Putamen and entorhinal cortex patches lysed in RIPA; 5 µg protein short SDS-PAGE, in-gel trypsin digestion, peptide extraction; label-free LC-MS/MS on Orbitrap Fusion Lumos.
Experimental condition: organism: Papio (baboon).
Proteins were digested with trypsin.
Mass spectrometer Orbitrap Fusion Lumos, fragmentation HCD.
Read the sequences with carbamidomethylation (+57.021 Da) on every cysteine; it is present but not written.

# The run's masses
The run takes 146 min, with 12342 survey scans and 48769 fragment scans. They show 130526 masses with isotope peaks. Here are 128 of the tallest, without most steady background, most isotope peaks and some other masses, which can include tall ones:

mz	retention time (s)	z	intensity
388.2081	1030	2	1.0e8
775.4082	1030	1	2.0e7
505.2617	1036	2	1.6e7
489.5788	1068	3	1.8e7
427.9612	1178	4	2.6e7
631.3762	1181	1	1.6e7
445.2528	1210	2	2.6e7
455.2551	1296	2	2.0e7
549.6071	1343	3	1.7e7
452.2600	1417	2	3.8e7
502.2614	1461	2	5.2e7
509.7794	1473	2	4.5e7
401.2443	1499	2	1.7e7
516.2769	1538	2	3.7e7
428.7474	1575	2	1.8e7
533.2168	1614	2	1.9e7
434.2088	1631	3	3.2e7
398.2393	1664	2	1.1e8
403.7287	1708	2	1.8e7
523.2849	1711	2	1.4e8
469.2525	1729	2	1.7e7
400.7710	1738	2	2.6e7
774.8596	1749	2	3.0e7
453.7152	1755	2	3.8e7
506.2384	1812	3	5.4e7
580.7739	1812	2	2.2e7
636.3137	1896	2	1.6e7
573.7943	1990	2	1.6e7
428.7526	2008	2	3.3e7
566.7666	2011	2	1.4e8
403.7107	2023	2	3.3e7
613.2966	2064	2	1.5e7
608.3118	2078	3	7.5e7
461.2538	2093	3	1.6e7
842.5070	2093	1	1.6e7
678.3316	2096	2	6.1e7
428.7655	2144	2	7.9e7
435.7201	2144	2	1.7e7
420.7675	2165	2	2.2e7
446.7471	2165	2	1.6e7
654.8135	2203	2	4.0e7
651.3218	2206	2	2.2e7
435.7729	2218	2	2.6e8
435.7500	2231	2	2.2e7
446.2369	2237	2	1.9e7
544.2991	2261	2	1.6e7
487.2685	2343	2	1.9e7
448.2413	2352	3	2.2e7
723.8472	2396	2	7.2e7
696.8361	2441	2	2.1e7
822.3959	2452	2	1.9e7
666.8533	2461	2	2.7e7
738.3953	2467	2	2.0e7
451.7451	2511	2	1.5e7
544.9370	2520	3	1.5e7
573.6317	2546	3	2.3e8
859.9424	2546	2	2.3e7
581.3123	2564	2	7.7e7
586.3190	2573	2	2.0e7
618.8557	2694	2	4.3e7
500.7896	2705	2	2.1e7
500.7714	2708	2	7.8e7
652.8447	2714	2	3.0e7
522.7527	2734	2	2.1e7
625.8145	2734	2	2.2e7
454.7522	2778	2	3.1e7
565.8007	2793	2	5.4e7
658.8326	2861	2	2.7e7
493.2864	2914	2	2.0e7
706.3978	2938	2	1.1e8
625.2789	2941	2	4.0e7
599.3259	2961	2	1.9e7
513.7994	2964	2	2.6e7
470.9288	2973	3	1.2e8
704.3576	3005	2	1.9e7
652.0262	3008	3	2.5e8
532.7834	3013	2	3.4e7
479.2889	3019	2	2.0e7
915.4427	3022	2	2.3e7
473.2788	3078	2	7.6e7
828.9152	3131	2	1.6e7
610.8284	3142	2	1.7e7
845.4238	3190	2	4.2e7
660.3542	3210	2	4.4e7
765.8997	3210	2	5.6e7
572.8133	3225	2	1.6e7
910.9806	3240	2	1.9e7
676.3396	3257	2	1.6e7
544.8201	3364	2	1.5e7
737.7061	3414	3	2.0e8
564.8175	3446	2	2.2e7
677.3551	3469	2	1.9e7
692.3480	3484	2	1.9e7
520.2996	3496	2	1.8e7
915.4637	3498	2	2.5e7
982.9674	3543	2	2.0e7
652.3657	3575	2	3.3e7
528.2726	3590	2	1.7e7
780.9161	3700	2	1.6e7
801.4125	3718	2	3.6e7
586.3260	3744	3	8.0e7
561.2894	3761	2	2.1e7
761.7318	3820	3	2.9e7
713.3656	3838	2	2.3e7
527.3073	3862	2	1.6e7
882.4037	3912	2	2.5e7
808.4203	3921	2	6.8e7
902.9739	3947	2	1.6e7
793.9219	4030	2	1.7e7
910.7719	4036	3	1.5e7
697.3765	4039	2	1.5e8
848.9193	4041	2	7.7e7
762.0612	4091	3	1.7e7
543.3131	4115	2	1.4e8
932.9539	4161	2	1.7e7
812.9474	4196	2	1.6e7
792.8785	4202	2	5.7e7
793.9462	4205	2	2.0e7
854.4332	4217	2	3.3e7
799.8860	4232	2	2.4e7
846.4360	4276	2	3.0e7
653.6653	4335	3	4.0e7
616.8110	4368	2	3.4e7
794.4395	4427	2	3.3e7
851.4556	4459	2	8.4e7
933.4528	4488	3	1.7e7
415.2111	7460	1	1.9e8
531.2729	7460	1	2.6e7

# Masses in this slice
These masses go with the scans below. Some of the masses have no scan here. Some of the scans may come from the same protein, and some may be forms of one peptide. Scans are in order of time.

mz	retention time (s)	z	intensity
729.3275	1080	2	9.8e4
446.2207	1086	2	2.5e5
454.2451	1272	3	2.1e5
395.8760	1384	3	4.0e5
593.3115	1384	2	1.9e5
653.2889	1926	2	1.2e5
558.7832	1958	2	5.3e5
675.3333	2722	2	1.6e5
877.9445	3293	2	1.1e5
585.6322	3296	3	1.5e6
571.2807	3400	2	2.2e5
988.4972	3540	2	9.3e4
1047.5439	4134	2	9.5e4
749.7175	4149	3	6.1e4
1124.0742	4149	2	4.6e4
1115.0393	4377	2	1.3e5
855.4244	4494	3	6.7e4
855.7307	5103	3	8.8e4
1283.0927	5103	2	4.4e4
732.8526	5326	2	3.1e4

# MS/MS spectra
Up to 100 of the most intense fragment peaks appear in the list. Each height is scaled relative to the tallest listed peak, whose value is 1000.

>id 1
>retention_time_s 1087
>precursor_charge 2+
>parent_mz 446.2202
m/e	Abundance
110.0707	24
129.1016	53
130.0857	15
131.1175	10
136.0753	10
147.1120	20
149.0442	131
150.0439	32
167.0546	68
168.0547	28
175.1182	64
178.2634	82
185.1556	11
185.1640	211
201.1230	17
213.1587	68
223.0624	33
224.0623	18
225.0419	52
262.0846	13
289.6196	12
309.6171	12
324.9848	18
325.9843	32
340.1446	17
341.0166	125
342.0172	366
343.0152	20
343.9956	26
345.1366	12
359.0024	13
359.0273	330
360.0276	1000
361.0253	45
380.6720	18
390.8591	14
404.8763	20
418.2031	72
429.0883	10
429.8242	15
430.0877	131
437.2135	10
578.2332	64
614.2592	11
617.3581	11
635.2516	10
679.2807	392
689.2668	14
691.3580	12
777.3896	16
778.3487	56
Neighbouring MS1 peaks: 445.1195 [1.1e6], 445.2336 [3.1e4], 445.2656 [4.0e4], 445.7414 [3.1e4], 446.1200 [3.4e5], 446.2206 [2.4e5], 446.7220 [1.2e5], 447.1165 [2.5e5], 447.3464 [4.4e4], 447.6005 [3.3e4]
Labelled peaks:
175.1182: y1
185.1640: a2
213.1587: b2
289.6196: y5(2+)
340.1446: y6(2+)
380.6720: y7-18(2+)
418.2031: y4
437.2135: precursor-18(2+)
578.2332: y5
679.2807: y6
778.3487: y7
Top candidate: IVTCGADR (secure, 99%)

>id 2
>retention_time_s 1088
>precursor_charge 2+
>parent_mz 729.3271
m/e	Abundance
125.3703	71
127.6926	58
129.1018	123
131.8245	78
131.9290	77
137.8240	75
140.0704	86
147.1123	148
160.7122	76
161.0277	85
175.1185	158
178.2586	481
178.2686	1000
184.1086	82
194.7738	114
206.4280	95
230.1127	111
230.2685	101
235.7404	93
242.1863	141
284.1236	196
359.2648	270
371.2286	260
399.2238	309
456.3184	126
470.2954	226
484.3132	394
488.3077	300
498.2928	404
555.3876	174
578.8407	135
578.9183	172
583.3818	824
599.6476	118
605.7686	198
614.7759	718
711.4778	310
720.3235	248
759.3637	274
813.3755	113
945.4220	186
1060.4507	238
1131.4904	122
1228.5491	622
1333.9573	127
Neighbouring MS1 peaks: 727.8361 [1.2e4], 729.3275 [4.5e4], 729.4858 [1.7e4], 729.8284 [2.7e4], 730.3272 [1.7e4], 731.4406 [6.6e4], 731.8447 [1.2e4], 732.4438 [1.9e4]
Labelled peaks:
129.1018: y1-18
147.1123: y1
230.1127: b2
284.1236: internal-PAD
605.7686: y14-18(2+)
614.7759: y14(2+)
720.3235: precursor-18(2+)
759.3637: y9
945.4220: y11
1060.4507: y12
1131.4904: y13
1228.5491: y14
Top candidate: QTPADGEGGGESGPAK (probable, 90%)

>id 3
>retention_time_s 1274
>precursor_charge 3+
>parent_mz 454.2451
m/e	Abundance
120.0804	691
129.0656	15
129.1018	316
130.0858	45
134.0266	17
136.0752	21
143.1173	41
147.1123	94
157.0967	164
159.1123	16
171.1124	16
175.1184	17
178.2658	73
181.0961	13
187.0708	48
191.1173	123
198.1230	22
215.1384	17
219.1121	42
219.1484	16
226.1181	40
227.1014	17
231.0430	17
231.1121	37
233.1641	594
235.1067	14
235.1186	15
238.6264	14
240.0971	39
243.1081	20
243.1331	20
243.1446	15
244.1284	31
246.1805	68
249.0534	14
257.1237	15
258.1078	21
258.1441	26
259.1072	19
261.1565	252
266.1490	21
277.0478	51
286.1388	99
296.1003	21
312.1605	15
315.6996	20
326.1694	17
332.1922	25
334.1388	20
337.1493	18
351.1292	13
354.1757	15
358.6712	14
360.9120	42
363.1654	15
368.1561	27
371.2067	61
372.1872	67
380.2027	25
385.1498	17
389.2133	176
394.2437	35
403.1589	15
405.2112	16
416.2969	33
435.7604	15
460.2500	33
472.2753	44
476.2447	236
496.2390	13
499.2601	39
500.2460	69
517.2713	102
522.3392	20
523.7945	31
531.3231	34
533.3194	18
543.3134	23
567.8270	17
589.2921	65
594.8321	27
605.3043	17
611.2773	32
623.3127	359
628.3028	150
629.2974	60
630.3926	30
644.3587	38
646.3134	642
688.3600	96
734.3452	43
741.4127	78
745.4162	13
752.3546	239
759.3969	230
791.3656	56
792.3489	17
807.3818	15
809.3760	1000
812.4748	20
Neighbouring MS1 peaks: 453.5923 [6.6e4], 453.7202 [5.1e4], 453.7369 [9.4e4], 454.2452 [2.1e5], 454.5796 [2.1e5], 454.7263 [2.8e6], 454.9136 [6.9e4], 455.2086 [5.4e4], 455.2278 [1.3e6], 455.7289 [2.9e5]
Labelled peaks:
129.1018: y1-18
130.0858: y1-17
147.1123: y1
198.1230: b2-98
246.1805: y2
296.1003: b2
371.2067: y7(2+)
394.2437: b4-98
472.2753: y4
522.3392: b5-98
533.3194: y10(2+)
543.3134: y5
567.8270: y11-98(2+)
644.3587: y6
741.4127: y7
Top candidate: KS(ph)PVKPTAPEVK (favoured, 65%); alternatively anything else (outside chance, 35%)

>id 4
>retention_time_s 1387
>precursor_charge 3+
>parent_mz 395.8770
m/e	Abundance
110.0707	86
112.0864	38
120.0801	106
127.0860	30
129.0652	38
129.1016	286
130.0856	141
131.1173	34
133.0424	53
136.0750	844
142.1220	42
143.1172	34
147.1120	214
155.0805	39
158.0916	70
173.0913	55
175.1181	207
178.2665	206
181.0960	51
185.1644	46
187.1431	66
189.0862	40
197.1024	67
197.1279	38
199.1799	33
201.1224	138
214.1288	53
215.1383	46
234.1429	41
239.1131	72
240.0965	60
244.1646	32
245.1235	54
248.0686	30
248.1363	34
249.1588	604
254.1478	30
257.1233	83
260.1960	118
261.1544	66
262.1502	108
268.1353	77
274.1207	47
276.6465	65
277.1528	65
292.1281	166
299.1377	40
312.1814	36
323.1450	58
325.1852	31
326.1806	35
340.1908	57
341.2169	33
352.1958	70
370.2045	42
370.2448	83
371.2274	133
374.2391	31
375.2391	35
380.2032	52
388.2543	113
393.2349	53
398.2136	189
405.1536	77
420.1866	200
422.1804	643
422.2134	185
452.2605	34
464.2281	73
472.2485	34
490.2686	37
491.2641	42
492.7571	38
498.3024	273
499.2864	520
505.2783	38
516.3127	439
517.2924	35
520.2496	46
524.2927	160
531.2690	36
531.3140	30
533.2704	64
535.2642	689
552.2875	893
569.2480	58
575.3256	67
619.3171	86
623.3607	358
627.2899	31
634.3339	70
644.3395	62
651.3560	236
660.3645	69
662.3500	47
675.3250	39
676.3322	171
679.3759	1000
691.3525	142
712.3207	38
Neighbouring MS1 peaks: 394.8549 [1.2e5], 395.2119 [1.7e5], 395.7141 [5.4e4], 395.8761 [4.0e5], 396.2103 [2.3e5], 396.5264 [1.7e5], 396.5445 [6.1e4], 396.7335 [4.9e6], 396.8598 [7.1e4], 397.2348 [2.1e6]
Labelled peaks:
112.0864: immonium R-17
133.0424: immonium C(cam)
158.0916: y1-17
175.1181: y1
197.1024: b2-17
214.1288: b2
245.1235: y2-17
248.1363: b5(2+)
254.1478: internal-PGV
262.1502: y2
268.1353: y4(2+)
276.6465: b6(2+)
326.1806: b7(2+)
380.2032: b4-18
398.2136: b4
405.1536: y3-17
422.1804: y3
524.2927: a6
535.2642: y4
552.2875: b6
623.3607: a7
634.3339: y5
651.3560: b7
691.3525: y6
Top candidate: GRPSPGVLCSR (secure, 99%)

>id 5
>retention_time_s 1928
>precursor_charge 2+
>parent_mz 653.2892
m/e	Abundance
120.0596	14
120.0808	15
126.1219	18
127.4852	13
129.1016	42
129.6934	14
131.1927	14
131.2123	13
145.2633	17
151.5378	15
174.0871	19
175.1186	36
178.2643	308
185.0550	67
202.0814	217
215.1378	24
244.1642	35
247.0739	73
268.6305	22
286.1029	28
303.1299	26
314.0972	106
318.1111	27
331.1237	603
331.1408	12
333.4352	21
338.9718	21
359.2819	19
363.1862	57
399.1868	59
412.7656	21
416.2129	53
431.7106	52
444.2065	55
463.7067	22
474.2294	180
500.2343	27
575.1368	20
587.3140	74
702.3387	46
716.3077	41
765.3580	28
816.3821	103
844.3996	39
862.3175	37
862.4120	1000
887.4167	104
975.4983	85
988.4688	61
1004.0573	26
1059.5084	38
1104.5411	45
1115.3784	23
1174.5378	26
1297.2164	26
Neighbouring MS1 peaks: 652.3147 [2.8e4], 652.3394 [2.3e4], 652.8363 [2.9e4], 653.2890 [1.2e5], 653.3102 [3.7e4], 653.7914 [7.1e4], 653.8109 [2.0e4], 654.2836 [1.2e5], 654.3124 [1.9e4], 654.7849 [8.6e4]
Labelled peaks:
175.1186: y1
247.0739: b2
318.1111: b3
474.2294: y4
587.3140: y5
702.3387: y6
816.3821: y7
887.4167: y8
988.4688: y9
1059.5084: y10
1174.5378: y11
Top candidate: MDATANDIPSDR (secure, 99%)
Likely interfering peptide: SNEIPSTDVTDK/2 at m/z 653.31, with b2 202.0814, b3 331.1237, y3 363.1862, b4 444.2065, y7 765.3580, y8 862.4120, y9 975.4983, y10 1104.5411

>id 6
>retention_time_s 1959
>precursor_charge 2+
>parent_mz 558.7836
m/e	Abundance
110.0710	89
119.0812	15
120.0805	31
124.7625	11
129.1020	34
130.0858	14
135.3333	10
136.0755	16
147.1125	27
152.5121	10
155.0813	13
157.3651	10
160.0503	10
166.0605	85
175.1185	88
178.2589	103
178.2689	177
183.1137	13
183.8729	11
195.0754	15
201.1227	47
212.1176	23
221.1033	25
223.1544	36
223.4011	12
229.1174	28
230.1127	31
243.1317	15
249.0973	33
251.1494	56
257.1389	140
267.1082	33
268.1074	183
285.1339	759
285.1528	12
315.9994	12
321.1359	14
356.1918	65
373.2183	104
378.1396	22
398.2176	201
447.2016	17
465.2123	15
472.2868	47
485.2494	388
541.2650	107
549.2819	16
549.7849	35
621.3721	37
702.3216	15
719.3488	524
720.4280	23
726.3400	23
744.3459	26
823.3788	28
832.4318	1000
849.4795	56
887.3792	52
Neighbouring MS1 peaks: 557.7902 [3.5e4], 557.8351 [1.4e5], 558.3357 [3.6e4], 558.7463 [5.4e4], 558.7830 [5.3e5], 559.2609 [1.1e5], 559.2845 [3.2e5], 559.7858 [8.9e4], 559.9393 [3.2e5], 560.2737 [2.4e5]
Labelled peaks:
110.0710: immonium H
120.0805: immonium F
175.1185: y1
223.1544: internal-HL-28
251.1494: internal-HL
257.1389: a2
285.1339: b2
356.1918: y3-17
373.2183: y3
398.2176: b3
472.2868: y4
485.2494: y8(2+)
702.3216: y6-17
719.3488: y6
726.3400: b6-18
744.3459: b6
832.4318: y7
Top candidate: FHLCSVPTR (secure, 99%)

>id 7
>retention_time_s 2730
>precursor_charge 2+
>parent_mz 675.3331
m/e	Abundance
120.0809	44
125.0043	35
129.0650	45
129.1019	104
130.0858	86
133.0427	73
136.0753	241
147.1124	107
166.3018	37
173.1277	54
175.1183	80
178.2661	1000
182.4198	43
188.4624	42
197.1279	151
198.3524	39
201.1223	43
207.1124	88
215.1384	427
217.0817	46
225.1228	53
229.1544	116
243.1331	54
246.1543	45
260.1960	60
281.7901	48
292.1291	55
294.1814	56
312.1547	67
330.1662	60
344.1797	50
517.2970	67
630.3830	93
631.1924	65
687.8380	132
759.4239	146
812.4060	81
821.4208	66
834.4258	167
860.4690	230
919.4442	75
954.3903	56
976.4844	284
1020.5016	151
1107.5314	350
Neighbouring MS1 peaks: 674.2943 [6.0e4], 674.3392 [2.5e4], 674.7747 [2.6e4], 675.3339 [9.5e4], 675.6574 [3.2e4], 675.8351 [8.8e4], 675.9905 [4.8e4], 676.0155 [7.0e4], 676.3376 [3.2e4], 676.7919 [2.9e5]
Labelled peaks:
129.1019: y1-18
130.0858: y1-17
133.0427: immonium C(cam)
147.1124: y1
215.1384: a2
225.1228: b2-18
243.1331: b2
260.1960: y2
312.1547: b3-18
330.1662: b3
344.1797: internal-TEL
517.2970: y4
630.3830: y5
759.4239: y6
860.4690: y7
1020.5016: y8
1107.5314: y9
Top candidate: ELSCTELQELK (secure, 99%)

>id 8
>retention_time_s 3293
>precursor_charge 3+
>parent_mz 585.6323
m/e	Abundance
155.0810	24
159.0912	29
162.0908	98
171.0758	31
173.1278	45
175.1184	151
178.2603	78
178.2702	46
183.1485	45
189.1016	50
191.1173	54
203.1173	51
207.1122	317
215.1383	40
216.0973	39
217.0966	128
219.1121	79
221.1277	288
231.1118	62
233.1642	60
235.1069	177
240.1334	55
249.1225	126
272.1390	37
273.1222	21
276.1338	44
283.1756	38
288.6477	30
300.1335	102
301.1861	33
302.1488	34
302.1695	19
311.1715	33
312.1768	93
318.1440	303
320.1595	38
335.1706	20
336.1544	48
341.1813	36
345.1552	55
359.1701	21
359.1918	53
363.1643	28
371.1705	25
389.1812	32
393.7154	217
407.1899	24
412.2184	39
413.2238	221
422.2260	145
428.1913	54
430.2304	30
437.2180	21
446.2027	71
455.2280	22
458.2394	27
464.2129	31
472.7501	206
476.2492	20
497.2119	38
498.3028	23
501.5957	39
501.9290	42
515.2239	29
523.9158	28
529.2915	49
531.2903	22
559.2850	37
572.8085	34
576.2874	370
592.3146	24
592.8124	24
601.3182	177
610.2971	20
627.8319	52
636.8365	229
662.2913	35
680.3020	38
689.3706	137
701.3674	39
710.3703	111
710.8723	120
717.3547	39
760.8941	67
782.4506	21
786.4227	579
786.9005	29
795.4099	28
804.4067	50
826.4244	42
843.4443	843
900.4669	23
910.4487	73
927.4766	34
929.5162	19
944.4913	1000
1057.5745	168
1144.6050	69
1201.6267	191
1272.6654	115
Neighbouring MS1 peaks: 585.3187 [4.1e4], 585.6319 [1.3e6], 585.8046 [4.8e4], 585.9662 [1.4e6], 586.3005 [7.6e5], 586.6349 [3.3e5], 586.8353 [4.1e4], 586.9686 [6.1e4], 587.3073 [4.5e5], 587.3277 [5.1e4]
Labelled peaks:
155.0810: internal-GP
175.1184: y1
191.1173: internal-FA-28
207.1122: a2
215.1383: internal-IT
216.0973: internal-AGS
217.0966: b2-18
219.1121: internal-FA
221.1277: internal-TF-28
231.1118: internal-TF-18
235.1069: b2
249.1225: internal-TF
276.1338: internal-FAG
288.6477: y4(2+)
302.1488: internal-TFA-18
302.1695: internal-SIT
312.1768: y2
318.1440: b3-18
320.1595: internal-TFA
336.1544: b3
359.1918: internal-GSIT
363.1643: internal-FAGS
393.7154: y6(2+)
407.1899: internal-STFA
413.2238: y3
422.2260: y7(2+)
472.7501: y8(2+)
529.2915: y9(2+)
572.8085: y10(2+)
576.2874: y4
592.3146: y11-18(2+)
592.8124: y11-18(2+) iso1
601.3182: y11(2+)
627.8319: y12-18(2+)
636.8365: y12(2+)
680.3020: b7-18
689.3706: y5
701.3674: y13-18(2+)
710.3703: y13(2+)
710.8723: y13(2+) iso1
760.8941: y14(2+)
786.4227: y6
795.4099: y15-18(2+)
804.4067: y15(2+)
826.4244: y7-17
843.4443: y7
944.4913: y8
1057.5745: y9
1144.6050: y10
1201.6267: y11
1272.6654: y12
Top candidate: FSTFAGSITGPLYTHR (secure, 99%)

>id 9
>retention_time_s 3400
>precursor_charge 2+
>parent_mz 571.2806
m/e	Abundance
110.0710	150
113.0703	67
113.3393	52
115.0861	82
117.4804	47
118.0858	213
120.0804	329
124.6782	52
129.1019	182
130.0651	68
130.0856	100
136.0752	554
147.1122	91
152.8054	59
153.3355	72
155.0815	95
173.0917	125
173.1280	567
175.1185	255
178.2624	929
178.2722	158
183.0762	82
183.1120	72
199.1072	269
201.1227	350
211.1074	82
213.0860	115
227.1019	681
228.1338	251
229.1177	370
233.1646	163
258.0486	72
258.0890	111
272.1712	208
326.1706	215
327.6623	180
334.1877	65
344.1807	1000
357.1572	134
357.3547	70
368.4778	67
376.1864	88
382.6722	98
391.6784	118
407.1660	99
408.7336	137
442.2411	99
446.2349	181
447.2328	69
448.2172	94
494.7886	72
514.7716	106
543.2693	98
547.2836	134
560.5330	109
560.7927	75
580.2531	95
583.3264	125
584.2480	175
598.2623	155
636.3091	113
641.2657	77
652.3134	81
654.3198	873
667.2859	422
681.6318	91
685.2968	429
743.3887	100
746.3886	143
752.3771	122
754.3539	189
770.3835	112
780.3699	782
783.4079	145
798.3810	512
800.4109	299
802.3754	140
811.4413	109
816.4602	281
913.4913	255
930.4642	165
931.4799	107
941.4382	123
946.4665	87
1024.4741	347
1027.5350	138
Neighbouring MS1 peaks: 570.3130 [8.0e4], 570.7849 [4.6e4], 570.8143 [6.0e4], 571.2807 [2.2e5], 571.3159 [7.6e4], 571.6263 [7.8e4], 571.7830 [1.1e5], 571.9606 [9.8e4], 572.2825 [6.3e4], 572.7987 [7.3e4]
Labelled peaks:
110.0710: immonium H
118.0858: y1
173.1280: a2
183.1120: b2-18
201.1227: b2
229.1177: y2-18
326.1706: y3-18
344.1807: y3
448.2172: b8(2+)
584.2480: b5
667.2859: b6-18
685.2968: b6
770.3835: a7
780.3699: b7-18
798.3810: b7
941.4382: y8
1024.4741: b9
Top candidate: SLMDHTIPEV (secure, 99%)

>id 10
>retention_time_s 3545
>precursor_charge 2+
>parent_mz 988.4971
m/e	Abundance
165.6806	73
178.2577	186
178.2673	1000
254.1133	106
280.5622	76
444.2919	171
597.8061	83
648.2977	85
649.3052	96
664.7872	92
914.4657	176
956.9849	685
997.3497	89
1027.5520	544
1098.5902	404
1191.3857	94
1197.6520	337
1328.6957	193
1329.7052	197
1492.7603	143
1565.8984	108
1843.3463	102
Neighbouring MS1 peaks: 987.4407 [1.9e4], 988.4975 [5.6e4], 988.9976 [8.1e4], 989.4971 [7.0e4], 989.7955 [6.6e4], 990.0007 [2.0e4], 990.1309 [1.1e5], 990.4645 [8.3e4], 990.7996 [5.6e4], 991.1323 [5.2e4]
Labelled peaks:
254.1133: b3-18
444.2919: y4
648.2977: b6
1027.5520: y10
1098.5902: y11
1197.6520: y12
1328.6957: y13
1329.7052: y13 iso1
Top candidate: PSSVNYMVAPVTGNDVGIR (probable, 90%)

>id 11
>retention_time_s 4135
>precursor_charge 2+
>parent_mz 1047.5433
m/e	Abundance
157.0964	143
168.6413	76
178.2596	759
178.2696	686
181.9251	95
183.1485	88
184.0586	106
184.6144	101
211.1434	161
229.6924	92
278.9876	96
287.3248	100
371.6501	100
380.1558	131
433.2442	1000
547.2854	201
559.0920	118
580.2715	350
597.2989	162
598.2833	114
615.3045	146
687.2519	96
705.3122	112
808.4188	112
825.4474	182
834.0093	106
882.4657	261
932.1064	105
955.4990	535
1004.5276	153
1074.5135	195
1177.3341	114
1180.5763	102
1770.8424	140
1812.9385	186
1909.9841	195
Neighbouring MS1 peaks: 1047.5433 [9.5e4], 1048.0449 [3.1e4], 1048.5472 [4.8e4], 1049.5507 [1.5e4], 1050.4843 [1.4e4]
Labelled peaks:
157.0964: a2
808.4188: b9
955.4990: y19(2+)
1074.5135: y10
1812.9385: y18
1909.9841: y19
Top candidate: SPPPSGIATLVSGIAGEEQQR (uncertain, 60%); alternatively anything else (uncertain, 40%)

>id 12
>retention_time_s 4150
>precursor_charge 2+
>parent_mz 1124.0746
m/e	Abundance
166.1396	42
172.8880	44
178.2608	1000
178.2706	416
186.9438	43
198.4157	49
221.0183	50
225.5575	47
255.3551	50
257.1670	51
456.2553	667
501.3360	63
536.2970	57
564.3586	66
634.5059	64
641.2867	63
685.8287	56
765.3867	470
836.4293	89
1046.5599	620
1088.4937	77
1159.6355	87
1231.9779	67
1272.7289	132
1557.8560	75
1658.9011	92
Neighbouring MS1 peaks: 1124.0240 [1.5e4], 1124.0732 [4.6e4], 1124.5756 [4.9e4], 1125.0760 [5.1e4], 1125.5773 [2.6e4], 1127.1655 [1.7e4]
Labelled peaks:
456.2553: y4
765.3867: y7
836.4293: y8
1046.5599: y10
1088.4937: b12
1159.6355: y11
1272.7289: y12
1557.8560: y15
1658.9011: y16
Top candidate: CVGSGGATEGVLLPLAPPDPSPR (probable, 90%)

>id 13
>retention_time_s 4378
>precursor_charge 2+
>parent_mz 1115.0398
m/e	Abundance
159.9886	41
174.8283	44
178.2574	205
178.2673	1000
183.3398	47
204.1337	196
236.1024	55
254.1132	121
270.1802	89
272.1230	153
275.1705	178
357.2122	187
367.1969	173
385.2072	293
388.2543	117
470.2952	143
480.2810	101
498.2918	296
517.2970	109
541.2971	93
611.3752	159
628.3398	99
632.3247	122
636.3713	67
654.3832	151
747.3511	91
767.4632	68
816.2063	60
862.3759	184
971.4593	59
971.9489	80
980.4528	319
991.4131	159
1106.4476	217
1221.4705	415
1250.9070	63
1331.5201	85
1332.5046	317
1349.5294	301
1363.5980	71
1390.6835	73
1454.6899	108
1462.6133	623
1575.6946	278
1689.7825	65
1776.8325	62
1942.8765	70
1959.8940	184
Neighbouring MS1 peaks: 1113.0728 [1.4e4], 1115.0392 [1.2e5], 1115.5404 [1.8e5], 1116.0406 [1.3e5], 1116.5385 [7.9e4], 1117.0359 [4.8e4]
Labelled peaks:
204.1337: y2
254.1132: internal-PSS-18
270.1802: b3
272.1230: internal-PSS
275.1705: y3
385.2072: internal-IPSS
388.2543: y4
498.2918: internal-PSSLL
517.2970: y5
541.2971: b6
611.3752: internal-PSSLLL
632.3247: y6
636.3713: b7-18
654.3832: b7
747.3511: y7
767.4632: b8
862.3759: y8
980.4528: y18(2+)
991.4131: y9
1106.4476: y10
1221.4705: y11
1331.5201: y12-18
1332.5046: y12-17
1349.5294: y12
1462.6133: y13
1575.6946: y14
1942.8765: y18-17
1959.8940: y18
Top candidate: GVIPSSLLLQDDEDDDELAGK (favoured, 75%); alternatively anything else (outside chance, 25%)

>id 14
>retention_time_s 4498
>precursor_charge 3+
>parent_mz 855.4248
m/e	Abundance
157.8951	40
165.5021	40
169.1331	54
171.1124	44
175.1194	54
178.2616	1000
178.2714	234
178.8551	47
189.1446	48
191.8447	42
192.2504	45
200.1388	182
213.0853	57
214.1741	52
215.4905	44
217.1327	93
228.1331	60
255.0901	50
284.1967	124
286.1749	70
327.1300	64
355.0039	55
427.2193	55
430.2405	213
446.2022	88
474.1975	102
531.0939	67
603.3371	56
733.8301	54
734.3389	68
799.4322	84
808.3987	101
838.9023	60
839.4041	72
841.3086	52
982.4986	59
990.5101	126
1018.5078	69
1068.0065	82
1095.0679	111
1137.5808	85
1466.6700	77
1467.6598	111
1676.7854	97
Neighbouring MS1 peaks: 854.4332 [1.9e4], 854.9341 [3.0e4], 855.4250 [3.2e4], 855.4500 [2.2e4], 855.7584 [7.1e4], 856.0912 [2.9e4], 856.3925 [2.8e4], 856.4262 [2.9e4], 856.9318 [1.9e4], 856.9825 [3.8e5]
Labelled peaks:
171.1124: b2
175.1194: y1
284.1967: b3
430.2405: y4
733.8301: y13(2+)
838.9023: y15(2+)
839.4041: y15(2+) iso1
1068.0065: b19(2+)
1466.6700: y13
1676.7854: y15
Top candidate: GLLFPVCTPLPVEGELCHDPASR (probable, 90%)

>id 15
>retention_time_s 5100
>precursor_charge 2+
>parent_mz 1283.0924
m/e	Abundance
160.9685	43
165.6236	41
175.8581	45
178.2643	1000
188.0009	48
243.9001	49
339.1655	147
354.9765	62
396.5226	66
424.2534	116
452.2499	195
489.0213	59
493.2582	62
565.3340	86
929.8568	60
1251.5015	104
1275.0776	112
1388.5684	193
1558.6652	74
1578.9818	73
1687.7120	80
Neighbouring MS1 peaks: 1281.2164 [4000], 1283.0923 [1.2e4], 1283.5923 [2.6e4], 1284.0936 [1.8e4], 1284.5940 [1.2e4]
Labelled peaks:
339.1655: b3
424.2534: a4
452.2499: b4
565.3340: b5
1251.5015: y9
1388.5684: y10
1558.6652: y12
1687.7120: y13
Top candidate: (pyro)-QLNIIQNAEAVHFFCNYEESR (probable, 90%)

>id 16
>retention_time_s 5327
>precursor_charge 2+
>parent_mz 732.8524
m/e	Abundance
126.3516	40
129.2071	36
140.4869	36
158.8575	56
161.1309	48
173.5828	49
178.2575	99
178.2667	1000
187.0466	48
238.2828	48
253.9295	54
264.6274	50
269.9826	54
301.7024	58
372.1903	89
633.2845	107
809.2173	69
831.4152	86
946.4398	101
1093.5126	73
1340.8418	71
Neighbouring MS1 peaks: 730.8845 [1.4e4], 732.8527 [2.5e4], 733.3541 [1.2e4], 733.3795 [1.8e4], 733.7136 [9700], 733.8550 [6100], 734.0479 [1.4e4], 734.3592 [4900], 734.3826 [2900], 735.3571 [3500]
Labelled peaks:
372.1903: b3
633.2845: y6
831.4152: y8
946.4398: y9
1093.5126: y10
Top candidate: (pyro)-QFIFDVVNEGGEK (probable, 90%)

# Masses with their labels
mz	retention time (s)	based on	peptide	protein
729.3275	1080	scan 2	QTPADGEGGGESGPAK	SLC12A2
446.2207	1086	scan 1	IVTCGADR	ARPC1A
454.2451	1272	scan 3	KS(ph)PVKPTAPEVK (uncertain)	NEFM, if the peptide is right
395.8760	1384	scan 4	GRPSPGVLCSR	ICAM5
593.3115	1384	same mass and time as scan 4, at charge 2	GRPSPGVLCSR	ICAM5
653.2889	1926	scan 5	MDATANDIPSDR	PDIA4
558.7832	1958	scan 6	FHLCSVPTR	AP2A2
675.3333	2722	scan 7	ELSCTELQELK	TBC1D24
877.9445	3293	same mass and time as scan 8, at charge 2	FSTFAGSITGPLYTHR	NEFM
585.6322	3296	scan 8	FSTFAGSITGPLYTHR	NEFM
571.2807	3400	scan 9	SLMDHTIPEV	SDCBP
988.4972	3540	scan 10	PSSVNYMVAPVTGNDVGIR	SDCBP
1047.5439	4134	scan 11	SPPPSGIATLVSGIAGEEQQR (uncertain)	DCTN1, if the peptide is right
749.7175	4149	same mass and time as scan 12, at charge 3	CVGSGGATEGVLLPLAPPDPSPR	ICAM5
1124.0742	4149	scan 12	CVGSGGATEGVLLPLAPPDPSPR	ICAM5
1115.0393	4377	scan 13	GVIPSSLLLQDDEDDDELAGK (uncertain)	-
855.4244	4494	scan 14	GLLFPVCTPLPVEGELCHDPASR	DKK3
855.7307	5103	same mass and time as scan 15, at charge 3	(pyro)-QLNIIQNAEAVHFFCNYEESR	ABAT
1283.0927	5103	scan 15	(pyro)-QLNIIQNAEAVHFFCNYEESR	ABAT
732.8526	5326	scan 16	(pyro)-QFIFDVVNEGGEK	RYR2

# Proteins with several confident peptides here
- Scans 4 and 12: 2 peptides of Intercellular adhesion molecule 5 (ICAM5, A0A0A0MUU6, Papio anubis). These scans cover residues 608-630 and 694-704 of its 924 residues.
- Scans 9 and 10: 2 peptides of Syndecan binding protein (SDCBP, A0A8I5NN03, Papio anubis). These scans cover residues 106-124 and 309-318 of its 318 residues.